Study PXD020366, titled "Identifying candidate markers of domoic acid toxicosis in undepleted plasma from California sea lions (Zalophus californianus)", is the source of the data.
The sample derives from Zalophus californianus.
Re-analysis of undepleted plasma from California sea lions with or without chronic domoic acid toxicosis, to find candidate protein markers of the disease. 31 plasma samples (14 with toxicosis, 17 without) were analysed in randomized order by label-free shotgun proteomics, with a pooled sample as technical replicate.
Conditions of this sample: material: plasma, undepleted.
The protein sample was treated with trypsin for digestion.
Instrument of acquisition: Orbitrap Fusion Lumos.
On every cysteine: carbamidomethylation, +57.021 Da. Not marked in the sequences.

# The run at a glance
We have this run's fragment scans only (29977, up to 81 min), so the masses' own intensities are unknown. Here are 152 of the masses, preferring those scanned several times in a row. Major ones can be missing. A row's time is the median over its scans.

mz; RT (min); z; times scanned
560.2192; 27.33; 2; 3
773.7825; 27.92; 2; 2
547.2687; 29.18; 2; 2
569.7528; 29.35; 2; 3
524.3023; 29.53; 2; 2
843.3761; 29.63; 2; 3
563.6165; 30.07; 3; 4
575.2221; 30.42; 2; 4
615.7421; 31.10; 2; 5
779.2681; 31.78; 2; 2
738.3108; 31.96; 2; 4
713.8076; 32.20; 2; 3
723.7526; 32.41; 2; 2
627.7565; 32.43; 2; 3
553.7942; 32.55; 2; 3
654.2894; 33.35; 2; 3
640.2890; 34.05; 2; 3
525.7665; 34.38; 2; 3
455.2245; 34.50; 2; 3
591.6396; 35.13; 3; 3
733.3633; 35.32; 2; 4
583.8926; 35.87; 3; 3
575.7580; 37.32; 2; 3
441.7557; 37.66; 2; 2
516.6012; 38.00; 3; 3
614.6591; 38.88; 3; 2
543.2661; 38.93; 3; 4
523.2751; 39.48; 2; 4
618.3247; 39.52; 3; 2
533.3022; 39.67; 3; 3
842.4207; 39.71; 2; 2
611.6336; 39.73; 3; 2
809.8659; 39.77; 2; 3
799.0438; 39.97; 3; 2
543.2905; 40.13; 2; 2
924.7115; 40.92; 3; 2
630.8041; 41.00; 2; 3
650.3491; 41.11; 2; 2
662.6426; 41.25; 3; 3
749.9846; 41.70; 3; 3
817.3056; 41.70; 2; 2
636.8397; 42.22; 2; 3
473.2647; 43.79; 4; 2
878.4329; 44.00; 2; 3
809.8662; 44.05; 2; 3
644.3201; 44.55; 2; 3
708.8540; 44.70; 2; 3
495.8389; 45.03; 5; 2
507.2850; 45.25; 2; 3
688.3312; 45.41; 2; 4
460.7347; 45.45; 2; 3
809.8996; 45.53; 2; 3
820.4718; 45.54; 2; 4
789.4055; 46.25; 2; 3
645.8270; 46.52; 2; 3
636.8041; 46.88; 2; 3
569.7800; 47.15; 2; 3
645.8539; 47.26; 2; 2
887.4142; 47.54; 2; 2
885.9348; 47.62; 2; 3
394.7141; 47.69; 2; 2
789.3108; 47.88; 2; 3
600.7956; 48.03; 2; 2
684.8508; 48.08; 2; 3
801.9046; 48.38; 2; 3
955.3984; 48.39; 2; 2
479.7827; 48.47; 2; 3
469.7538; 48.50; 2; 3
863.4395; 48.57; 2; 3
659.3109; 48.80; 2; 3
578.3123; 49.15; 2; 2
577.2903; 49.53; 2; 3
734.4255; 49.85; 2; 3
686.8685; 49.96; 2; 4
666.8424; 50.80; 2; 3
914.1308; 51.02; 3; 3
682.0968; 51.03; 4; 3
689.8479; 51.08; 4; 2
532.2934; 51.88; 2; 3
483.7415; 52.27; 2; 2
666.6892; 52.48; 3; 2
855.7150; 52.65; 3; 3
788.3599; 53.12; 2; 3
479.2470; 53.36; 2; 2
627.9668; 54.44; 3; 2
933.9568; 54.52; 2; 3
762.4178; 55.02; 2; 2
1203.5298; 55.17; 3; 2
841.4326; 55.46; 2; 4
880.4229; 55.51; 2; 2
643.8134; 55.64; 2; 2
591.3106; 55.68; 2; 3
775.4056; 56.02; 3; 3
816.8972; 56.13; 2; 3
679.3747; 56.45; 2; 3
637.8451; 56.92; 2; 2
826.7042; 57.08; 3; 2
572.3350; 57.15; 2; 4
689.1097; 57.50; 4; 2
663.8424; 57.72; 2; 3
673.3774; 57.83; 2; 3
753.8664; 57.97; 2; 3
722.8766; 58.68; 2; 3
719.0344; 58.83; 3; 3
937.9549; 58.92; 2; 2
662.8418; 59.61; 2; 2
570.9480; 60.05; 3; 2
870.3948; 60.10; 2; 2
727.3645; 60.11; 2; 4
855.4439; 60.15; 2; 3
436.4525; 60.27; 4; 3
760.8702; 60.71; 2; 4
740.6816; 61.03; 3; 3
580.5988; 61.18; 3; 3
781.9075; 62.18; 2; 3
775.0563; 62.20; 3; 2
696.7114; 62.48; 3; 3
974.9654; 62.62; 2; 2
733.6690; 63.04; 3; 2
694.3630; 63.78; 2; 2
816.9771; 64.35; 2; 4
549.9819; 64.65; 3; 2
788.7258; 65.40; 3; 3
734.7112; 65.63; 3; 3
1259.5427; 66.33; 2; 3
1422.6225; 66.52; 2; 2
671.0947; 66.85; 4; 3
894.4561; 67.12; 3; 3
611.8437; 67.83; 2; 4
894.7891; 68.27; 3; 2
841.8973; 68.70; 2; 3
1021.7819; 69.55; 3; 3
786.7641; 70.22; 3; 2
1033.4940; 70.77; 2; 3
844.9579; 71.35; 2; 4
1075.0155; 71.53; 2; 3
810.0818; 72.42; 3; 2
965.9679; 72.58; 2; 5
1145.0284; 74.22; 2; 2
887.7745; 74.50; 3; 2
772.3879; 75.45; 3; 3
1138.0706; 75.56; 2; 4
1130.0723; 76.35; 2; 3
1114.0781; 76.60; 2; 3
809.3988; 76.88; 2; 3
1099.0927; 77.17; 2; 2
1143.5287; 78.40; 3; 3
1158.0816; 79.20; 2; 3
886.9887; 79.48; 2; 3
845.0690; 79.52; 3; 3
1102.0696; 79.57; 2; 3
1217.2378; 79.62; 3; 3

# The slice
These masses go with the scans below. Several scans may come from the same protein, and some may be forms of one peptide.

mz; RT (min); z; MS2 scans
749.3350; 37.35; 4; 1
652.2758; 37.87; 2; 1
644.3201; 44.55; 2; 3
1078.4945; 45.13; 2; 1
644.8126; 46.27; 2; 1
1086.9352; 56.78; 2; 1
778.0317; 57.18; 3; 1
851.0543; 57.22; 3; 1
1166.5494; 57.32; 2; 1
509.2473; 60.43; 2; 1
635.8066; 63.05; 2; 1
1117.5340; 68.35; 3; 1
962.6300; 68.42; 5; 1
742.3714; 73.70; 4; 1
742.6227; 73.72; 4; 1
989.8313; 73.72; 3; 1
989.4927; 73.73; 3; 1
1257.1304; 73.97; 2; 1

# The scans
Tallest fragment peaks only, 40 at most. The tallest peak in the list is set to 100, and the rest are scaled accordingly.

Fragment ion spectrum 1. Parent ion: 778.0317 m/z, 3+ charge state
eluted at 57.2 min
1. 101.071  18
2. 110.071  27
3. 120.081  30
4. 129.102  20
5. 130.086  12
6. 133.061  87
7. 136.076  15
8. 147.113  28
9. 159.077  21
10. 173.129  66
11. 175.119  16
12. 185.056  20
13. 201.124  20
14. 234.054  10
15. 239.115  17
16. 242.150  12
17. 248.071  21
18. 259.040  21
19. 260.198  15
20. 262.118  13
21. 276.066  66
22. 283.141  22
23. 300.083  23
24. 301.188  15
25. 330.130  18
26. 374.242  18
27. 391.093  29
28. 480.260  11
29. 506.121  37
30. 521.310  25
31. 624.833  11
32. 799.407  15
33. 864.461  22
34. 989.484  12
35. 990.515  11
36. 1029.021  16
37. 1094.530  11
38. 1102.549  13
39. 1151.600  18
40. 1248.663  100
Top hit: DCDDVLQTHPSGTQSGIFNIK
Estimated probability: 99%
Source protein: Fibrinogen alpha chain (FGA, A0A6J2DLB9)
Peak labels:
1. 101.071  18 (Q immonium)
2. 110.071  27 (H immonium)
3. 120.081  30 (F immonium)
4. 129.102  20 (y1-H2O)
5. 130.086  12 (y1-NH3)
6. 133.061  87 (?)
7. 136.076  15 (?)
8. 147.113  28 (y1)
9. 159.077  21 (internal GT)
10. 173.129  66 (?)
11. 175.119  16 (?)
12. 185.056  20 (?)
13. 201.124  20 (?)
14. 234.054  10 (?)
15. 239.115  17 (internal TH)
16. 242.150  12 (internal LQ)
17. 248.071  21 (a2)
18. 259.040  21 (?)
19. 260.198  15 (y2)
20. 262.118  13 (internal FN)
21. 276.066  66 (b2)
22. 283.141  22 (?)
23. 300.083  23 (?)
24. 301.188  15 (?)
25. 330.130  18 (internal DDV)
26. 374.242  18 (y3)
27. 391.093  29 (b3)
28. 480.260  11 (internal LQTH)
29. 506.121  37 (b4)
30. 521.310  25 (y4)
31. 624.833  11 (y12^2+)
32. 799.407  15 (y15-NH3^2+)
33. 864.461  22 (y16^2+)
34. 989.484  12 (?)
35. 990.515  11 (?)
36. 1029.021  16 (y19^2+)
37. 1094.530  11 (?)
38. 1102.549  13 (?)
39. 1151.600  18 (y11)
40. 1248.663  100 (y12)

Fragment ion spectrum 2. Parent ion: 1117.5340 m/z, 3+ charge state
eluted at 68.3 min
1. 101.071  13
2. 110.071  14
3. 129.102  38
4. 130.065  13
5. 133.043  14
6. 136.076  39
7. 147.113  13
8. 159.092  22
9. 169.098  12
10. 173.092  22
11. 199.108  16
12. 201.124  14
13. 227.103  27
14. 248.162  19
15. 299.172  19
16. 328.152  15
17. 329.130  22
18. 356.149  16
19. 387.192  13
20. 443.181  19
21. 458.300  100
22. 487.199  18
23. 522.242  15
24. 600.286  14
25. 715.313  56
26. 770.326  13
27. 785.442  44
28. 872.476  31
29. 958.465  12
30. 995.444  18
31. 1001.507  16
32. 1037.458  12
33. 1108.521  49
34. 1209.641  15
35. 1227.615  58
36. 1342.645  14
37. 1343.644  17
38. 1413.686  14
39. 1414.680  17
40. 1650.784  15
Top hit: VKWEYCEIPACSALDIADPEESPTEPLTK selected as M+2
Estimated probability: 90%
Source protein: Factor VII-activating protease (HABP2, A0A6J2D0T0)
Peak labels:
1. 101.071  13 (?)
2. 110.071  14 (?)
3. 129.102  38 (y1-H2O)
4. 130.065  13 (?)
5. 133.043  14 (C(cam) immonium)
6. 136.076  39 (Y immonium)
7. 147.113  13 (y1)
8. 159.092  22 (W immonium)
9. 169.098  12 (internal PA)
10. 173.092  22 (?)
11. 199.108  16 (internal PT)
12. 201.124  14 (?)
13. 227.103  27 (internal PE)
14. 248.162  19 (y2)
15. 299.172  19 (?)
16. 328.152  15 (internal PTE)
17. 329.130  22 (internal PAC)
18. 356.149  16 (internal PEE)
19. 387.192  13 (internal SALD)
20. 443.181  19 (internal PEES)
21. 458.300  100 (y4)
22. 487.199  18 (internal PACSA)
23. 522.242  15 (?)
24. 600.286  14 (internal PACSAL)
25. 715.313  56 (?)
26. 770.326  13 (?)
27. 785.442  44 (y7)
28. 872.476  31 (y8)
29. 958.465  12 (?)
30. 995.444  18 (b7)
31. 1001.507  16 (y9)
32. 1037.458  12 (?)
33. 1108.521  49 (b8)
34. 1209.641  15 (?)
35. 1227.615  58 (y11)
36. 1342.645  14 (y12)
37. 1343.644  17 (y12 13C)
38. 1413.686  14 (y13)
39. 1414.680  17 (y13 13C)
40. 1650.784  15 (?)

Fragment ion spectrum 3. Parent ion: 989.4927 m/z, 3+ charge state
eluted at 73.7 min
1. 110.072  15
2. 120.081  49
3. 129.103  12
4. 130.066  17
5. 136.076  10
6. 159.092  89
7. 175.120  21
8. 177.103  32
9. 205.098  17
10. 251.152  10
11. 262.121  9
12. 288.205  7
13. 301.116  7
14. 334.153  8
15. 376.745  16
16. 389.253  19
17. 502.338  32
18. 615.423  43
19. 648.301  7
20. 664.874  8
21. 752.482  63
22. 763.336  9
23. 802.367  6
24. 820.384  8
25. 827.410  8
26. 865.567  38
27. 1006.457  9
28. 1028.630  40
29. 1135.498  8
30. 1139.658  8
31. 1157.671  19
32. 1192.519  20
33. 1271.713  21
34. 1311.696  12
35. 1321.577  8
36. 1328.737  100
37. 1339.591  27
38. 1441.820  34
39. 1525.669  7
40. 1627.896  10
Top hit: GFGSLDDKGEGEFWLGNEYLHLLTLR
Estimated probability: 99%
Source protein: Fibrinogen alpha chain (FGA, A0A6J2DLB9)
Peak labels:
1. 110.072  15 (H immonium)
2. 120.081  49 (F immonium)
3. 129.103  12 (?)
4. 130.066  17 (?)
5. 136.076  10 (Y immonium)
6. 159.092  89 (W immonium)
7. 175.120  21 (y1)
8. 177.103  32 (a2)
9. 205.098  17 (b2)
10. 251.152  10 (internal LH)
11. 262.121  9 (b3)
12. 288.205  7 (y2)
13. 301.116  7 (internal GNE)
14. 334.153  8 (?)
15. 376.745  16 (y6^2+)
16. 389.253  19 (y3)
17. 502.338  32 (y4)
18. 615.423  43 (y5)
19. 648.301  7 (?)
20. 664.874  8 (y11^2+)
21. 752.482  63 (y6)
22. 763.336  9 (b14^2+)
23. 802.367  6 (?)
24. 820.384  8 (b8)
25. 827.410  8 (?)
26. 865.567  38 (y7)
27. 1006.457  9 (b10)
28. 1028.630  40 (y8)
29. 1135.498  8 (?)
30. 1139.658  8 (y9-H2O)
31. 1157.671  19 (y9)
32. 1192.519  20 (b12)
33. 1271.713  21 (y10)
34. 1311.696  12 (?)
35. 1321.577  8 (b13-H2O)
36. 1328.737  100 (y11)
37. 1339.591  27 (b13)
38. 1441.820  34 (y12)
39. 1525.669  7 (b14)
40. 1627.896  10 (y13)

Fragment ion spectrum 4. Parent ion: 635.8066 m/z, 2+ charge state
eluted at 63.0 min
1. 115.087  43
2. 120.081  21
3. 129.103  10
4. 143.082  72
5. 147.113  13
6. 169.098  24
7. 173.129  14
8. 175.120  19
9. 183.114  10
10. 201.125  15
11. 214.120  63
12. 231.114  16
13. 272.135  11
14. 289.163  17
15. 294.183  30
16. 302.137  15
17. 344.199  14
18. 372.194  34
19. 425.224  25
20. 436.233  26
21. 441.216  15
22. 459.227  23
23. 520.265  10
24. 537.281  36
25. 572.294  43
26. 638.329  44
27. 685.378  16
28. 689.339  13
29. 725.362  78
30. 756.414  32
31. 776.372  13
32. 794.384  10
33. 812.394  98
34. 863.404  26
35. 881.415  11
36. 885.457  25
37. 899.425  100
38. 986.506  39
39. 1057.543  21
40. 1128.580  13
Top hit: [Gln->pyro-Glu]-QFLSSSTTFNR
Estimated probability: 99%
Source protein: Fibrinogen alpha chain (FGA, A0A6J2DLB9)
Peak labels:
1. 115.087  43 (?)
2. 120.081  21 (F immonium)
3. 129.103  10 (?)
4. 143.082  72 (?)
5. 147.113  13 (?)
6. 169.098  24 (?)
7. 173.129  14 (internal LS-CO)
8. 175.120  19 (y1)
9. 183.114  10 (internal LS-H2O)
10. 201.125  15 (internal LS)
11. 214.120  63 (?)
12. 231.114  16 (a2)
13. 272.135  11 (y2-NH3)
14. 289.163  17 (y2)
15. 294.183  30 (?)
16. 302.137  15 (?)
17. 344.199  14 (a3)
18. 372.194  34 (b3)
19. 425.224  25 (?)
20. 436.233  26 (y3)
21. 441.216  15 (b4-H2O)
22. 459.227  23 (b4)
23. 520.265  10 (?)
24. 537.281  36 (y4)
25. 572.294  43 (?)
26. 638.329  44 (y5)
27. 685.378  16 (?)
28. 689.339  13 (?)
29. 725.362  78 (y6)
30. 756.414  32 (?)
31. 776.372  13 (?)
32. 794.384  10 (y7-H2O)
33. 812.394  98 (y7)
34. 863.404  26 (?)
35. 881.415  11 (y8-H2O)
36. 885.457  25 (?)
37. 899.425  100 (y8)
38. 986.506  39 (?)
39. 1057.543  21 (?)
40. 1128.580  13 (?)
Looks chimeric with: AAAATEAIFMFK/2 at m/z 635.83, with 143.082 = b2, 147.113 = y1, 214.120 = b3, 294.183 = y2, 425.224 = y3, 572.294 = y4, 685.378 = y5, 756.414 = y6, 885.457 = y7, 986.506 = y8, 1057.543 = y9, 1128.580 = y10

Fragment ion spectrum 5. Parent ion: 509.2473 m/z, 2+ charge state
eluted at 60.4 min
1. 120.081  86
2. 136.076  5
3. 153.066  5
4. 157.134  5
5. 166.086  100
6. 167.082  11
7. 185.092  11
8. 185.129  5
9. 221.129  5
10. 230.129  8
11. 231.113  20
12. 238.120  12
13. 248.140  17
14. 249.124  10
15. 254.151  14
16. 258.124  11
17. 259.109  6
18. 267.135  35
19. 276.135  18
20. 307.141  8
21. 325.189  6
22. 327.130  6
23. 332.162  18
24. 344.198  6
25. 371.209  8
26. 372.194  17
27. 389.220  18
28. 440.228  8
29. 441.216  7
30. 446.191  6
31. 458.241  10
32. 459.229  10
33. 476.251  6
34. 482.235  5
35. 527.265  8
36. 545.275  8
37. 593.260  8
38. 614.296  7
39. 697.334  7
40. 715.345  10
Top hit: QFLSSSTTF
Estimated probability: 99%
Source protein: Fibrinogen alpha chain (FGA, A0A6J2DLB9)
Peak labels:
1. 120.081  86 (F immonium)
2. 136.076  5 (?)
3. 153.066  5 (?)
4. 157.134  5 (?)
5. 166.086  100 (y1)
6. 167.082  11 (?)
7. 185.092  11 (?)
8. 185.129  5 (?)
9. 221.129  5 (?)
10. 230.129  8 (?)
11. 231.113  20 (?)
12. 238.120  12 (?)
13. 248.140  17 (a2)
14. 249.124  10 (y2-H2O)
15. 254.151  14 (?)
16. 258.124  11 (b2-H2O)
17. 259.109  6 (b2-NH3)
18. 267.135  35 (y2)
19. 276.135  18 (b2)
20. 307.141  8 (?)
21. 325.189  6 (?)
22. 327.130  6 (?)
23. 332.162  18 (?)
24. 344.198  6 (?)
25. 371.209  8 (b3-H2O)
26. 372.194  17 (b3-NH3)
27. 389.220  18 (b3)
28. 440.228  8 (?)
29. 441.216  7 (?)
30. 446.191  6 (?)
31. 458.241  10 (b4-H2O)
32. 459.229  10 (b4-NH3)
33. 476.251  6 (b4)
34. 482.235  5 (?)
35. 527.265  8 (?)
36. 545.275  8 (b5-H2O)
37. 593.260  8 (?)
38. 614.296  7 (?)
39. 697.334  7 (?)
40. 715.345  10 (?)

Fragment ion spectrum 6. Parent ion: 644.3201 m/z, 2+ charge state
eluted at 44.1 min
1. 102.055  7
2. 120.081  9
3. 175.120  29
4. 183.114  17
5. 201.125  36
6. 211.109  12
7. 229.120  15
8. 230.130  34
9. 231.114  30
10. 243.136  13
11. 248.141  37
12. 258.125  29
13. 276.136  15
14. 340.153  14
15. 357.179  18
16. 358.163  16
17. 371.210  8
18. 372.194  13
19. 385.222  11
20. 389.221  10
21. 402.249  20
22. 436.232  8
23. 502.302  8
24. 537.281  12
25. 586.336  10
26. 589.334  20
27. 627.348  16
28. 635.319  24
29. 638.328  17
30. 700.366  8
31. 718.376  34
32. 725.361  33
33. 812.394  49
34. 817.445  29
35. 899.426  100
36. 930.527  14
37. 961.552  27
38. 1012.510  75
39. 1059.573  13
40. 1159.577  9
Against scan 4, the neutral mass is about 17.03 Da heavier. The peaks in common include scan 4's y1, y3, y4, y5, y6, y7 and y8. Shifted by that mass: scan 4's b3 to 389.221.
Top hit: QFLSSSTTFNR
Estimated probability: 99%
Source protein: Fibrinogen alpha chain (FGA, A0A6J2DLB9)
Peak labels:
1. 102.055  7 (?)
2. 120.081  9 (F immonium)
3. 175.120  29 (y1)
4. 183.114  17 (internal LS-H2O)
5. 201.125  36 (internal LS)
6. 211.109  12 (?)
7. 229.120  15 (?)
8. 230.130  34 (?)
9. 231.114  30 (?)
10. 243.136  13 (?)
11. 248.141  37 (a2)
12. 258.125  29 (b2-H2O)
13. 276.136  15 (b2)
14. 340.153  14 (?)
15. 357.179  18 (?)
16. 358.163  16 (?)
17. 371.210  8 (b3-H2O)
18. 372.194  13 (b3-NH3)
19. 385.222  11 (?)
20. 389.221  10 (b3)
21. 402.249  20 (?)
22. 436.232  8 (y3)
23. 502.302  8 (?)
24. 537.281  12 (y4)
25. 586.336  10 (?)
26. 589.334  20 (?)
27. 627.348  16 (?)
28. 635.319  24 (p-H2O^2+)
29. 638.328  17 (y5)
30. 700.366  8 (?)
31. 718.376  34 (?)
32. 725.361  33 (y6)
33. 812.394  49 (y7)
34. 817.445  29 (?)
35. 899.426  100 (y8)
36. 930.527  14 (?)
37. 961.552  27 (?)
38. 1012.510  75 (y9)
39. 1059.573  13 (?)
40. 1159.577  9 (y10)

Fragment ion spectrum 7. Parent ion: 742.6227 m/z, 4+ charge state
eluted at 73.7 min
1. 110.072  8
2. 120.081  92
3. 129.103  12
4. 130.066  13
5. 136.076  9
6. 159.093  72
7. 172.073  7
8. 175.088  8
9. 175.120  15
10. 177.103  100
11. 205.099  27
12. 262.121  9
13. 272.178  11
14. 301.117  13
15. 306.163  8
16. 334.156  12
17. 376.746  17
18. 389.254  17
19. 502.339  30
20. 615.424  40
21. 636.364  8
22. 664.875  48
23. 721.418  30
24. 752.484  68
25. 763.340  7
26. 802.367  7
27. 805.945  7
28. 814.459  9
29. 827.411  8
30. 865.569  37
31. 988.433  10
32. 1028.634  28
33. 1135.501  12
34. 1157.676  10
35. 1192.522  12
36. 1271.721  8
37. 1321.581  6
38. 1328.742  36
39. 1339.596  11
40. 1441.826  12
Top hit: GFGSLDDKGEGEFWLGNEYLHLLTLR selected as M+1
Estimated probability: 99%
Source protein: Fibrinogen alpha chain (FGA, A0A6J2DLB9)
Peak labels:
1. 110.072  8 (H immonium)
2. 120.081  92 (F immonium)
3. 129.103  12 (?)
4. 130.066  13 (?)
5. 136.076  9 (Y immonium)
6. 159.093  72 (W immonium)
7. 172.073  7 (internal GN)
8. 175.088  8 (?)
9. 175.120  15 (y1)
10. 177.103  100 (a2)
11. 205.099  27 (b2)
12. 262.121  9 (b3)
13. 272.178  11 (?)
14. 301.117  13 (internal GNE)
15. 306.163  8 (internal FW-CO)
16. 334.156  12 (internal FW)
17. 376.746  17 (y6^2+)
18. 389.254  17 (y3)
19. 502.339  30 (y4)
20. 615.424  40 (y5)
21. 636.364  8 (y10^2+)
22. 664.875  48 (y11^2+)
23. 721.418  30 (y12^2+)
24. 752.484  68 (y6)
25. 763.340  7 (b14^2+)
26. 802.367  7 (?)
27. 805.945  7 (y13-NH3^2+)
28. 814.459  9 (y13^2+)
29. 827.411  8 (?)
30. 865.569  37 (y7)
31. 988.433  10 (?)
32. 1028.634  28 (y8)
33. 1135.501  12 (?)
34. 1157.676  10 (y9)
35. 1192.522  12 (b12)
36. 1271.721  8 (y10)
37. 1321.581  6 (b13-H2O)
38. 1328.742  36 (y11)
39. 1339.596  11 (b13)
40. 1441.826  12 (y12)

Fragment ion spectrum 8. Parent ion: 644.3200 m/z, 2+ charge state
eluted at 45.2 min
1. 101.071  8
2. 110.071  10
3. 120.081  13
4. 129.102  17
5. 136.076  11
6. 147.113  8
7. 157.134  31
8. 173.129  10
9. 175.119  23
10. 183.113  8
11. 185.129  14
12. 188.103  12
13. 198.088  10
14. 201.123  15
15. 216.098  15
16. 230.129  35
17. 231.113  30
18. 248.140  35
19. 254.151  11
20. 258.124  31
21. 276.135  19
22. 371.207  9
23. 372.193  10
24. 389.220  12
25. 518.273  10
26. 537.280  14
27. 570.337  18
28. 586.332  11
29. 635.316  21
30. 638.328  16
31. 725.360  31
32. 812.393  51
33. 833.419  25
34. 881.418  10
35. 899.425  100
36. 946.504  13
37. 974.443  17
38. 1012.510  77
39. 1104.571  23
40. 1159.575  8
Same precursor as scan 6. Recurring here: scan 6's y1, y4, y5, y6, y7, y8, y9 and y10.
Top hit: QFLSSSTTFNR
Estimated probability: 99%
Source protein: Fibrinogen alpha chain (FGA, A0A6J2DLB9)
Peak labels:
1. 101.071  8 (a1)
2. 110.071  10 (?)
3. 120.081  13 (F immonium)
4. 129.102  17 (?)
5. 136.076  11 (?)
6. 147.113  8 (?)
7. 157.134  31 (?)
8. 173.129  10 (internal LS-CO)
9. 175.119  23 (y1)
10. 183.113  8 (internal LS-H2O)
11. 185.129  14 (?)
12. 188.103  12 (?)
13. 198.088  10 (?)
14. 201.123  15 (internal LS)
15. 216.098  15 (?)
16. 230.129  35 (?)
17. 231.113  30 (?)
18. 248.140  35 (a2)
19. 254.151  11 (?)
20. 258.124  31 (b2-H2O)
21. 276.135  19 (b2)
22. 371.207  9 (b3-H2O)
23. 372.193  10 (b3-NH3)
24. 389.220  12 (b3)
25. 518.273  10 (?)
26. 537.280  14 (y4)
27. 570.337  18 (?)
28. 586.332  11 (?)
29. 635.316  21 (p-H2O^2+)
30. 638.328  16 (y5)
31. 725.360  31 (y6)
32. 812.393  51 (y7)
33. 833.419  25 (?)
34. 881.418  10 (y8-H2O)
35. 899.425  100 (y8)
36. 946.504  13 (?)
37. 974.443  17 (?)
38. 1012.510  77 (y9)
39. 1104.571  23 (?)
40. 1159.575  8 (y10)
Looks chimeric with: ALSALSDLHAYK/2 at m/z 644.85, with 147.113 = y1, 185.129 = b2, 518.273 = y4, 833.419 = y7, 946.504 = y8, 1104.571 = y10

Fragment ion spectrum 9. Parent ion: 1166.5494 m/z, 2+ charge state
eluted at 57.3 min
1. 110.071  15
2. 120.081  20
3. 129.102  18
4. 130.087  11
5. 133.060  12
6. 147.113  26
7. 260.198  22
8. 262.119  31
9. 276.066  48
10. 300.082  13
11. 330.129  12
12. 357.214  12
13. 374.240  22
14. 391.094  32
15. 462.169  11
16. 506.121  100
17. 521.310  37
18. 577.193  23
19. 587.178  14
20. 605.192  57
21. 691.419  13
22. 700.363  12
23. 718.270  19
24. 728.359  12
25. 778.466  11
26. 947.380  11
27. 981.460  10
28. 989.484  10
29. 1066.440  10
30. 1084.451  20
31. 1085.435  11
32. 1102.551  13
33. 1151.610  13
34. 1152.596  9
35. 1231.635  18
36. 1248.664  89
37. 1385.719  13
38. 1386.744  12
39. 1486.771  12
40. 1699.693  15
Same neutral mass as scan 1, in a different charge state and at about the same time. Shared peaks include scan 1's b3, b4, y1, y2, y3, y4, y11 and y12.
Top hit: DCDDVLQTHPSGTQSGIFNIK
Estimated probability: 99%
Source protein: Fibrinogen alpha chain (FGA, A0A6J2DLB9)
Peak labels:
1. 110.071  15 (H immonium)
2. 120.081  20 (F immonium)
3. 129.102  18 (y1-H2O)
4. 130.087  11 (y1-NH3)
5. 133.060  12 (?)
6. 147.113  26 (y1)
7. 260.198  22 (y2)
8. 262.119  31 (internal FN)
9. 276.066  48 (b2)
10. 300.082  13 (?)
11. 330.129  12 (internal DDV)
12. 357.214  12 (y3-NH3)
13. 374.240  22 (y3)
14. 391.094  32 (b3)
15. 462.169  11 (?)
16. 506.121  100 (b4)
17. 521.310  37 (y4)
18. 577.193  23 (a5)
19. 587.178  14 (b5-H2O)
20. 605.192  57 (b5)
21. 691.419  13 (y6)
22. 700.363  12 (?)
23. 718.270  19 (b6)
24. 728.359  12 (?)
25. 778.466  11 (?)
26. 947.380  11 (b8)
27. 981.460  10 (?)
28. 989.484  10 (?)
29. 1066.440  10 (b9-H2O)
30. 1084.451  20 (?)
31. 1085.435  11 (?)
32. 1102.551  13 (?)
33. 1151.610  13 (y11)
34. 1152.596  9 (?)
35. 1231.635  18 (y12-NH3)
36. 1248.664  89 (y12)
37. 1385.719  13 (y13)
38. 1386.744  12 (?)
39. 1486.771  12 (y14)
40. 1699.693  15 (?)

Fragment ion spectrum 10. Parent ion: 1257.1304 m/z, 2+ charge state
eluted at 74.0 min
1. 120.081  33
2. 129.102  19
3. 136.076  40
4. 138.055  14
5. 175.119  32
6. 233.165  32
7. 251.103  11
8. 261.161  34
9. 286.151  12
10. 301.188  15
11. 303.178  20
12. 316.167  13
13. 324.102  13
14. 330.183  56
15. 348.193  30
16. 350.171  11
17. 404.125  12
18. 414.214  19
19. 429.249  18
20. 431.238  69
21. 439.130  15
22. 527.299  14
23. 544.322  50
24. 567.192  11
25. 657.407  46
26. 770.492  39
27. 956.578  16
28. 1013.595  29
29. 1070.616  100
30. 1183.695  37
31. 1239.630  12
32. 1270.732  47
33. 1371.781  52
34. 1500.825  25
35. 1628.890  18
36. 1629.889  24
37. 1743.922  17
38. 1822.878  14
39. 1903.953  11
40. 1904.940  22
Top hit: IFSVYCDQETSLGGWLLIQQR
Estimated probability: 99%
Source protein: Fibrinogen alpha chain (FGA, A0A6J2DLB9)
Peak labels:
1. 120.081  33 (F immonium)
2. 129.102  19 (?)
3. 136.076  40 (Y immonium)
4. 138.055  14 (?)
5. 175.119  32 (y1)
6. 233.165  32 (a2)
7. 251.103  11 (?)
8. 261.161  34 (b2)
9. 286.151  12 (y2-NH3)
10. 301.188  15 (?)
11. 303.178  20 (y2)
12. 316.167  13 (?)
13. 324.102  13 (internal YC)
14. 330.183  56 (b3-H2O)
15. 348.193  30 (b3)
16. 350.171  11 (internal SVY)
17. 404.125  12 (internal CDQ)
18. 414.214  19 (y3-NH3)
19. 429.249  18 (b4-H2O)
20. 431.238  69 (y3)
21. 439.130  15 (internal YCD)
22. 527.299  14 (y4-NH3)
23. 544.322  50 (y4)
24. 567.192  11 (internal YCDQ)
25. 657.407  46 (y5)
26. 770.492  39 (y6)
27. 956.578  16 (y7)
28. 1013.595  29 (y8)
29. 1070.616  100 (y9)
30. 1183.695  37 (y10)
31. 1239.630  12 (?)
32. 1270.732  47 (y11)
33. 1371.781  52 (y12)
34. 1500.825  25 (y13)
35. 1628.890  18 (y14)
36. 1629.889  24 (y14 13C)
37. 1743.922  17 (y15)
38. 1822.878  14 (?)
39. 1903.953  11 (y16)
40. 1904.940  22 (?)

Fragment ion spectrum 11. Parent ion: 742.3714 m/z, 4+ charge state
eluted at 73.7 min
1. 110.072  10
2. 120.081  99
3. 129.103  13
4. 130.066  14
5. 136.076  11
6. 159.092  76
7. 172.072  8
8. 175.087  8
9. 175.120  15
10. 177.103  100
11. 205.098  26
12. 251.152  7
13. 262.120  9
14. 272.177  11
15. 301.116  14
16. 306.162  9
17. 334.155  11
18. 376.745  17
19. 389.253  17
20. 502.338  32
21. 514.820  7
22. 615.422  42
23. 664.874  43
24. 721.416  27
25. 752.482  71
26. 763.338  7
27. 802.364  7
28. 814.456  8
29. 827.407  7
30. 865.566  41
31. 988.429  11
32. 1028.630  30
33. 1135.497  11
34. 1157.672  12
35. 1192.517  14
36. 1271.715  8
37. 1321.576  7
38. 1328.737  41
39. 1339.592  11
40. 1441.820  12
The same neutral mass as scan 3, at another charge and at about the same time. The peaks in common include scan 3's y6^2+, y7, y8, y9, y10, y11, y11^2+ and y12.
Top hit: GFGSLDDKGEGEFWLGNEYLHLLTLR
Estimated probability: 99%
Source protein: Fibrinogen alpha chain (FGA, A0A6J2DLB9)
Peak labels:
1. 110.072  10 (H immonium)
2. 120.081  99 (F immonium)
3. 129.103  13 (?)
4. 130.066  14 (?)
5. 136.076  11 (Y immonium)
6. 159.092  76 (W immonium)
7. 172.072  8 (internal GN)
8. 175.087  8 (?)
9. 175.120  15 (y1)
10. 177.103  100 (a2)
11. 205.098  26 (b2)
12. 251.152  7 (internal LH)
13. 262.120  9 (b3)
14. 272.177  11 (?)
15. 301.116  14 (internal GNE)
16. 306.162  9 (internal FW-CO)
17. 334.155  11 (internal FW)
18. 376.745  17 (y6^2+)
19. 389.253  17 (y3)
20. 502.338  32 (y4)
21. 514.820  7 (y8^2+)
22. 615.422  42 (y5)
23. 664.874  43 (y11^2+)
24. 721.416  27 (y12^2+)
25. 752.482  71 (y6)
26. 763.338  7 (b14^2+)
27. 802.364  7 (?)
28. 814.456  8 (y13^2+)
29. 827.407  7 (?)
30. 865.566  41 (y7)
31. 988.429  11 (?)
32. 1028.630  30 (y8)
33. 1135.497  11 (?)
34. 1157.672  12 (y9)
35. 1192.517  14 (b12)
36. 1271.715  8 (y10)
37. 1321.576  7 (b13-H2O)
38. 1328.737  41 (y11)
39. 1339.592  11 (b13)
40. 1441.820  12 (y12)

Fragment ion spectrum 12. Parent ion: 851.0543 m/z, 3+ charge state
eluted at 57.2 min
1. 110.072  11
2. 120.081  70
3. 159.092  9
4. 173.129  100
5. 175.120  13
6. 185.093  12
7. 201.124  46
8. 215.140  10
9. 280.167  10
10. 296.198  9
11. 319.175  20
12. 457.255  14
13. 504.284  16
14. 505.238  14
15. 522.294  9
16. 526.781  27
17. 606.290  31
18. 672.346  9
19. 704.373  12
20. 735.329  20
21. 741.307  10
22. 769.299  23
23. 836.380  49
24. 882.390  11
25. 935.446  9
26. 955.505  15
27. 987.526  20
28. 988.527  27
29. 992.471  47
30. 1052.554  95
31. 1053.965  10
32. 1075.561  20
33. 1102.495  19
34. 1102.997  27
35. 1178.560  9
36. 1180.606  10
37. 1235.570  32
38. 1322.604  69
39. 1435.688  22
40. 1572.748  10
Top hit: SIFPSGTECHISGWGVTETGEGSR
Estimated probability: 99%
Source protein: Factor VII-activating protease (HABP2, A0A6J2D0T0)
Peak labels:
1. 110.072  11 (H immonium)
2. 120.081  70 (F immonium)
3. 159.092  9 (W immonium)
4. 173.129  100 (a2)
5. 175.120  13 (y1)
6. 185.093  12 (internal PS)
7. 201.124  46 (b2)
8. 215.140  10 (?)
9. 280.167  10 (?)
10. 296.198  9 (?)
11. 319.175  20 (y3)
12. 457.255  14 (?)
13. 504.284  16 (?)
14. 505.238  14 (y5)
15. 522.294  9 (?)
16. 526.781  27 (?)
17. 606.290  31 (y6)
18. 672.346  9 (?)
19. 704.373  12 (?)
20. 735.329  20 (y7)
21. 741.307  10 (?)
22. 769.299  23 (?)
23. 836.380  49 (y8)
24. 882.390  11 (?)
25. 935.446  9 (y9)
26. 955.505  15 (?)
27. 987.526  20 (?)
28. 988.527  27 (?)
29. 992.471  47 (y10)
30. 1052.554  95 (?)
31. 1053.965  10 (y20^2+)
32. 1075.561  20 (?)
33. 1102.495  19 (y21^2+)
34. 1102.997  27 (y21^2+ 13C)
35. 1178.560  9 (y11)
36. 1180.606  10 (?)
37. 1235.570  32 (y12)
38. 1322.604  69 (y13)
39. 1435.688  22 (y14)
40. 1572.748  10 (y15)

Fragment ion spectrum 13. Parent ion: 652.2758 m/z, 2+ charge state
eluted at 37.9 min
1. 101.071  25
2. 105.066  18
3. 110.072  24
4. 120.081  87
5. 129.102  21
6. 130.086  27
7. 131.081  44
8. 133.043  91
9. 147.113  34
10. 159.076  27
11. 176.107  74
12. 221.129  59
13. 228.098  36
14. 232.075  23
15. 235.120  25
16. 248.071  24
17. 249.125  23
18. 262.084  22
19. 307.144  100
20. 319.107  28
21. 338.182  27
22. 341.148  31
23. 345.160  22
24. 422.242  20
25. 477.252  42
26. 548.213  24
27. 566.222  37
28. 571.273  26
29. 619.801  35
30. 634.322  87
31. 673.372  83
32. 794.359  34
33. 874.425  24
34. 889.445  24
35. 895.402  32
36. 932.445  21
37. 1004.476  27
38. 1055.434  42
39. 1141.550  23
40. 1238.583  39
Top hit: FTCTCPDQFK
Estimated probability: 99%
Source protein: Factor VII-activating protease (HABP2, A0A6J2D0T0)
Peak labels:
1. 101.071  25 (Q immonium)
2. 105.066  18 (?)
3. 110.072  24 (?)
4. 120.081  87 (F immonium)
5. 129.102  21 (y1-H2O)
6. 130.086  27 (y1-NH3)
7. 131.081  44 (?)
8. 133.043  91 (C(cam) immonium)
9. 147.113  34 (y1)
10. 159.076  27 (?)
11. 176.107  74 (?)
12. 221.129  59 (a2)
13. 228.098  36 (?)
14. 232.075  23 (?)
15. 235.120  25 (?)
16. 248.071  24 (?)
17. 249.125  23 (b2)
18. 262.084  22 (?)
19. 307.144  100 (?)
20. 319.107  28 (?)
21. 338.182  27 (?)
22. 341.148  31 (internal PDQ)
23. 345.160  22 (?)
24. 422.242  20 (y3)
25. 477.252  42 (?)
26. 548.213  24 (?)
27. 566.222  37 (?)
28. 571.273  26 (?)
29. 619.801  35 (?)
30. 634.322  87 (y5)
31. 673.372  83 (?)
32. 794.359  34 (y6)
33. 874.425  24 (?)
34. 889.445  24 (?)
35. 895.402  32 (y7)
36. 932.445  21 (?)
37. 1004.476  27 (?)
38. 1055.434  42 (y8)
39. 1141.550  23 (?)
40. 1238.583  39 (?)

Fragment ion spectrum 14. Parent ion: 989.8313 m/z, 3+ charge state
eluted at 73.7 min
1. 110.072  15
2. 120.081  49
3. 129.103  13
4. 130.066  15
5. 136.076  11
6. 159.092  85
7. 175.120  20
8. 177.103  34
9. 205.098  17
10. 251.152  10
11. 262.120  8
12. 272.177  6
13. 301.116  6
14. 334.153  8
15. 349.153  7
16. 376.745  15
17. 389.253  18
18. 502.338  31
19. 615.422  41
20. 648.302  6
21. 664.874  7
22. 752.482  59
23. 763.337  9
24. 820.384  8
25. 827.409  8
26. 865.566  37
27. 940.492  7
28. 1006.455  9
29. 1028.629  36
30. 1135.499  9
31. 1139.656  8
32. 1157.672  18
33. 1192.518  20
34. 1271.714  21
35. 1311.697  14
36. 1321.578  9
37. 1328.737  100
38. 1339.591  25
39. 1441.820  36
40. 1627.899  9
Top hit: GFGSLDDKGEGEFWLGNEYLHLLTLR selected as M+1
Estimated probability: 99%
Source protein: Fibrinogen alpha chain (FGA, A0A6J2DLB9)
Peak labels:
1. 110.072  15 (H immonium)
2. 120.081  49 (F immonium)
3. 129.103  13 (?)
4. 130.066  15 (?)
5. 136.076  11 (Y immonium)
6. 159.092  85 (W immonium)
7. 175.120  20 (y1)
8. 177.103  34 (a2)
9. 205.098  17 (b2)
10. 251.152  10 (internal LH)
11. 262.120  8 (b3)
12. 272.177  6 (?)
13. 301.116  6 (internal GNE)
14. 334.153  8 (?)
15. 349.153  7 (b4)
16. 376.745  15 (y6^2+)
17. 389.253  18 (y3)
18. 502.338  31 (y4)
19. 615.422  41 (y5)
20. 648.302  6 (?)
21. 664.874  7 (y11^2+)
22. 752.482  59 (y6)
23. 763.337  9 (b14^2+)
24. 820.384  8 (b8)
25. 827.409  8 (?)
26. 865.566  37 (y7)
27. 940.492  7 (?)
28. 1006.455  9 (b10)
29. 1028.629  36 (y8)
30. 1135.499  9 (?)
31. 1139.656  8 (y9-H2O)
32. 1157.672  18 (y9)
33. 1192.518  20 (b12)
34. 1271.714  21 (y10)
35. 1311.697  14 (?)
36. 1321.578  9 (b13-H2O)
37. 1328.737  100 (y11)
38. 1339.591  25 (b13)
39. 1441.820  36 (y12)
40. 1627.899  9 (y13)

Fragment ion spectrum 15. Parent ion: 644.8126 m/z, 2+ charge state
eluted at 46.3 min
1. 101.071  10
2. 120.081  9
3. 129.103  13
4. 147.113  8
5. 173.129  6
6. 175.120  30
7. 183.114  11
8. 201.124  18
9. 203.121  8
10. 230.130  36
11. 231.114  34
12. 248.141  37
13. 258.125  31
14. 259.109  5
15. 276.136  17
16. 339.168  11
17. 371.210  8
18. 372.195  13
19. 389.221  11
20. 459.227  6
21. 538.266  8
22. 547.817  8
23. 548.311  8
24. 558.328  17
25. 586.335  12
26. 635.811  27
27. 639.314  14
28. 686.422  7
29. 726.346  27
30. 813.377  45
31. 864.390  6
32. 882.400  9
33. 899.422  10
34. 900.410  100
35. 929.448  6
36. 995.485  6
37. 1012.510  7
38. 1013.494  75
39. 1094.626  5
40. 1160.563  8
Against scan 6, the neutral mass is about 0.98 Da heavier. Shared peaks include that scan's b2, b3 and y1. Moved by the same mass: that scan's y4 to 538.266, y5 to 639.314, y6 to 726.346, y7 to 813.377, y8 to 900.410.
Top hit: QFLSSSTTFN[Deamidated]R
Estimated probability: 95%
Source protein: Fibrinogen alpha chain (FGA, A0A6J2DLB9)
Peak labels:
1. 101.071  10 (a1)
2. 120.081  9 (F immonium)
3. 129.103  13 (?)
4. 147.113  8 (?)
5. 173.129  6 (internal LS-CO)
6. 175.120  30 (y1)
7. 183.114  11 (internal LS-H2O)
8. 201.124  18 (internal LS)
9. 203.121  8 (?)
10. 230.130  36 (?)
11. 231.114  34 (?)
12. 248.141  37 (a2)
13. 258.125  31 (b2-H2O)
14. 259.109  5 (b2-NH3)
15. 276.136  17 (b2)
16. 339.168  11 (?)
17. 371.210  8 (b3-H2O)
18. 372.195  13 (b3-NH3)
19. 389.221  11 (b3)
20. 459.227  6 (b4-NH3)
21. 538.266  8 (y4)
22. 547.817  8 (?)
23. 548.311  8 (?)
24. 558.328  17 (?)
25. 586.335  12 (?)
26. 635.811  27 (p-H2O^2+)
27. 639.314  14 (y5)
28. 686.422  7 (?)
29. 726.346  27 (y6)
30. 813.377  45 (y7)
31. 864.390  6 (?)
32. 882.400  9 (y8-H2O)
33. 899.422  10 (?)
34. 900.410  100 (y8)
35. 929.448  6 (?)
36. 995.485  6 (y9-H2O)
37. 1012.510  7 (?)
38. 1013.494  75 (y9)
39. 1094.626  5 (?)
40. 1160.563  8 (y10)

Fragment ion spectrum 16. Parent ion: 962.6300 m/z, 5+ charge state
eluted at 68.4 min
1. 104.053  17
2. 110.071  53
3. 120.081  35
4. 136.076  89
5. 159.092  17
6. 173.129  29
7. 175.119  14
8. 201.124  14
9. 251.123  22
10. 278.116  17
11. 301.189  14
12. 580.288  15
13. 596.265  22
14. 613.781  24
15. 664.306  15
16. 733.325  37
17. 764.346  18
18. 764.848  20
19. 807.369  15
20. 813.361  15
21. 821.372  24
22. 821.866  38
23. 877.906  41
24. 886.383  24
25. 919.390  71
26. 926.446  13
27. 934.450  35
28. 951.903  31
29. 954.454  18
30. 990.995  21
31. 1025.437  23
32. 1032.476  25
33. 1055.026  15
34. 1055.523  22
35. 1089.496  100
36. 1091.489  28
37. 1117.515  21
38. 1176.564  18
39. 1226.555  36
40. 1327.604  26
Top hit: TVNQHTCLYWNSHLLLQENYNMFMEDAETHGIGEHNFCR
Estimated probability: 99%
Source protein: Factor VII-activating protease (HABP2, A0A6J2D0T0)
Peak labels:
1. 104.053  17 (M immonium)
2. 110.071  53 (H immonium)
3. 120.081  35 (F immonium)
4. 136.076  89 (Y immonium)
5. 159.092  17 (W immonium)
6. 173.129  29 (a2)
7. 175.119  14 (y1)
8. 201.124  14 (b2)
9. 251.123  22 (?)
10. 278.116  17 (internal NY)
11. 301.189  14 (?)
12. 580.288  15 (b5)
13. 596.265  22 (y4)
14. 613.781  24 (y10^2+)
15. 664.306  15 (y11^2+)
16. 733.325  37 (y5)
17. 764.346  18 (y13^2+)
18. 764.848  20 (y13^2+ 13C)
19. 807.369  15 (?)
20. 813.361  15 (?)
21. 821.372  24 (b13^2+)
22. 821.866  38 (y14^2+)
23. 877.906  41 (b14^2+)
24. 886.383  24 (y15^2+)
25. 919.390  71 (y7)
26. 926.446  13 (?)
27. 934.450  35 (b15^2+)
28. 951.903  31 (y16^2+)
29. 954.454  18 (b8)
30. 990.995  21 (b16^2+)
31. 1025.437  23 (y17^2+)
32. 1032.476  25 (y8)
33. 1055.026  15 (b17^2+)
34. 1055.523  22 (b17^2+ 13C)
35. 1089.496  100 (y9)
36. 1091.489  28 (?)
37. 1117.515  21 (b9)
38. 1176.564  18 (b19^2+)
39. 1226.555  36 (y10)
40. 1327.604  26 (y11)

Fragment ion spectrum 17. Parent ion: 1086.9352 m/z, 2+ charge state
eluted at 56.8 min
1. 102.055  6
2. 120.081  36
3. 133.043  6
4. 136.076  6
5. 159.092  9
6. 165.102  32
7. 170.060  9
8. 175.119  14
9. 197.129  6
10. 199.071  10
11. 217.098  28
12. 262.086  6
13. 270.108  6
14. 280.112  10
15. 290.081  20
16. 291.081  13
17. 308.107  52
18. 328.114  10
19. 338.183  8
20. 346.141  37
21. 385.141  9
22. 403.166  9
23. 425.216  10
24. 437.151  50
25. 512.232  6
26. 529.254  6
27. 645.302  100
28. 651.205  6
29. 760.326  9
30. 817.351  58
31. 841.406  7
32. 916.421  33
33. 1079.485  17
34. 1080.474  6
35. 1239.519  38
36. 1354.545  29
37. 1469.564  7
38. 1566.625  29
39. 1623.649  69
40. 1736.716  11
Top hit: FCEIGPDDCYVGDGYSYR
Estimated probability: 99%
Source protein: Factor VII-activating protease (HABP2, A0A6J2D0T0)
Peak labels:
1. 102.055  6 (E immonium)
2. 120.081  36 (F immonium)
3. 133.043  6 (C(cam) immonium)
4. 136.076  6 (Y immonium)
5. 159.092  9 (?)
6. 165.102  32 (?)
7. 170.060  9 (?)
8. 175.119  14 (y1)
9. 197.129  6 (?)
10. 199.071  10 (?)
11. 217.098  28 (?)
12. 262.086  6 (internal CE-CO)
13. 270.108  6 (internal GPD)
14. 280.112  10 (a2)
15. 290.081  20 (internal CE)
16. 291.081  13 (?)
17. 308.107  52 (b2)
18. 328.114  10 (internal PDD)
19. 338.183  8 (y2)
20. 346.141  37 (?)
21. 385.141  9 (?)
22. 403.166  9 (internal CEI)
23. 425.216  10 (y3)
24. 437.151  50 (b3)
25. 512.232  6 (?)
26. 529.254  6 (?)
27. 645.302  100 (y5)
28. 651.205  6 (?)
29. 760.326  9 (y6)
30. 817.351  58 (y7)
31. 841.406  7 (?)
32. 916.421  33 (y8)
33. 1079.485  17 (y9)
34. 1080.474  6 (?)
35. 1239.519  38 (y10)
36. 1354.545  29 (y11)
37. 1469.564  7 (y12)
38. 1566.625  29 (y13)
39. 1623.649  69 (y14)
40. 1736.716  11 (y15)

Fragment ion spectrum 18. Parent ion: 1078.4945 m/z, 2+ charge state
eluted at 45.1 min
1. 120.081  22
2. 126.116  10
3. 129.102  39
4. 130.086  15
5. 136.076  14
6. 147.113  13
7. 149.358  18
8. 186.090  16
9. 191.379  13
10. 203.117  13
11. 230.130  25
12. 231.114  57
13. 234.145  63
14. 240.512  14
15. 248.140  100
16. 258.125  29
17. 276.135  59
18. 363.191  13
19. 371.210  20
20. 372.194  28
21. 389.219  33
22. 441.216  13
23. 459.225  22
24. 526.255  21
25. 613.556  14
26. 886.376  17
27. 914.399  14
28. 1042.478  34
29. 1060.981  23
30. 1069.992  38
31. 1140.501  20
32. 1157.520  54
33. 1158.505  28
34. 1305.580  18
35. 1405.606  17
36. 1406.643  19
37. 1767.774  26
Compared with scan 15, this peptide measures about 867.36 Da heavier. Shared peaks include that scan's b2 and b3. Moved by the same mass: that scan's y1 to 1042.478 (y9 here), y4 to 1405.606 (y12 here), y8 to 1767.774 (y16 here).
Top hit: QFLSSSTTFN[Deamidated]RGDSTYESK
Estimated probability: 90%
Alternatives: QFLSSSTTFNR[Deamidated]GDSTYESK (prob. 10%)
Source protein: Fibrinogen alpha chain (FGA, A0A6J2DLB9)
Peak labels under the best match:
1. 120.081  22 (F immonium)
2. 126.116  10 (?)
3. 129.102  39 (y1-H2O)
4. 130.086  15 (y1-NH3)
5. 136.076  14 (Y immonium)
6. 147.113  13 (y1)
7. 149.358  18 (?)
8. 186.090  16 (?)
9. 191.379  13 (?)
10. 203.117  13 (?)
11. 230.130  25 (?)
12. 231.114  57 (?)
13. 234.145  63 (y2)
14. 240.512  14 (?)
15. 248.140  100 (a2)
16. 258.125  29 (b2-H2O)
17. 276.135  59 (b2)
18. 363.191  13 (y3)
19. 371.210  20 (b3-H2O)
20. 372.194  28 (b3-NH3)
21. 389.219  33 (b3)
22. 441.216  13 (?)
23. 459.225  22 (b4-NH3)
24. 526.255  21 (y4)
25. 613.556  14 (?)
26. 886.376  17 (y8)
27. 914.399  14 (?)
28. 1042.478  34 (y9)
29. 1060.981  23 (?)
30. 1069.992  38 (p-NH3^2+)
31. 1140.501  20 (y10-NH3)
32. 1157.520  54 (y10)
33. 1158.505  28 (?)
34. 1305.580  18 (?)
35. 1405.606  17 (y12)
36. 1406.643  19 (?)
37. 1767.774  26 (y16)

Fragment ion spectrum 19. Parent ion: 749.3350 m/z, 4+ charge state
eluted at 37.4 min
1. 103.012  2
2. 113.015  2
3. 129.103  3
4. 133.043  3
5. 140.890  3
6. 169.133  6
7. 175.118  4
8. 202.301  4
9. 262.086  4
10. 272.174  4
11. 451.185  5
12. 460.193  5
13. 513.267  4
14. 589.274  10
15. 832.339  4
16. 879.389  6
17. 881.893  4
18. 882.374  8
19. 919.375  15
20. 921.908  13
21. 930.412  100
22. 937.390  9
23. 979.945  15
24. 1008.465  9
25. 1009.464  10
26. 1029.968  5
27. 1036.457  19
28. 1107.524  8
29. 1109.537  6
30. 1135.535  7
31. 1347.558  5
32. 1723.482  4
Top hit: YRGPDCSTVVPVCRPNPCQNGGTCSR
Estimated probability: 90%
Source protein: Factor VII-activating protease (HABP2, A0A6J2D0T0)
Peak labels:
1. 103.012  2 (?)
2. 113.015  2 (?)
3. 129.103  3 (?)
4. 133.043  3 (C(cam) immonium)
5. 140.890  3 (?)
6. 169.133  6 (?)
7. 175.118  4 (y1)
8. 202.301  4 (?)
9. 262.086  4 (internal TC)
10. 272.174  4 (?)
11. 451.185  5 (?)
12. 460.193  5 (b8-H2O^2+)
13. 513.267  4 (?)
14. 589.274  10 (b5)
15. 832.339  4 (y14^2+)
16. 879.389  6 (y8)
17. 881.893  4 (y15^2+)
18. 882.374  8 (?)
19. 919.375  15 (b8-H2O)
20. 921.908  13 (y16-NH3^2+)
21. 930.412  100 (y16^2+)
22. 937.390  9 (b8)
23. 979.945  15 (y17^2+)
24. 1008.465  9 (a9)
25. 1009.464  10 (a9 13C)
26. 1029.968  5 (?)
27. 1036.457  19 (b9)
28. 1107.524  8 (a10)
29. 1109.537  6 (?)
30. 1135.535  7 (b10)
31. 1347.558  5 (y12)
32. 1723.482  4 (?)

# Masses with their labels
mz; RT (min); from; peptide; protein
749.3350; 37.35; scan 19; YRGPDCSTVVPVCRPNPCQNGGTCSR; HABP2
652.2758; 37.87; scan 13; FTCTCPDQFK; HABP2
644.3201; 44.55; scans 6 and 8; QFLSSSTTFNR; FGA
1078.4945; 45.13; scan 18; QFLSSSTTFN[Deamidated]RGDSTYESK (site uncertain); FGA
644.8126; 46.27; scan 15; QFLSSSTTFN[Deamidated]R; FGA
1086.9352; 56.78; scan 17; FCEIGPDDCYVGDGYSYR; HABP2
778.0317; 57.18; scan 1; DCDDVLQTHPSGTQSGIFNIK; FGA
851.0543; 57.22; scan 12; SIFPSGTECHISGWGVTETGEGSR; HABP2
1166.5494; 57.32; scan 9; DCDDVLQTHPSGTQSGIFNIK; FGA
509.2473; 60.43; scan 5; QFLSSSTTF; FGA
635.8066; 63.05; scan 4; [Gln->pyro-Glu]-QFLSSSTTFNR; FGA
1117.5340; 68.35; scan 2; VKWEYCEIPACSALDIADPEESPTEPLTK selected as M+2; HABP2
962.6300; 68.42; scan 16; TVNQHTCLYWNSHLLLQENYNMFMEDAETHGIGEHNFCR; HABP2
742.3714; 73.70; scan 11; GFGSLDDKGEGEFWLGNEYLHLLTLR; FGA
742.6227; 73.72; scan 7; GFGSLDDKGEGEFWLGNEYLHLLTLR selected as M+1; FGA
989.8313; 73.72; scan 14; GFGSLDDKGEGEFWLGNEYLHLLTLR selected as M+1; FGA
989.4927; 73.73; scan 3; GFGSLDDKGEGEFWLGNEYLHLLTLR; FGA
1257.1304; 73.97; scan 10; IFSVYCDQETSLGGWLLIQQR; FGA

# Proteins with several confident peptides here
- Scans 1, 3, 4, 5, 6, 7, 8, 9, 10, 11, 14, 15 and 18: 6 peptides of Fibrinogen alpha chain (FGA, A0A6J2DLB9). These scans cover residues 585-603, 638-658, 665-685 and 702-727 of its 872 residues.
- Scans 2, 12, 13, 16, 17 and 19: 6 peptides of Factor VII-activating protease (HABP2, A0A6J2D0T0). These scans cover residues 140-165, 172-181, 184-201, 207-245, 264-292 and 437-460 of its 558 residues.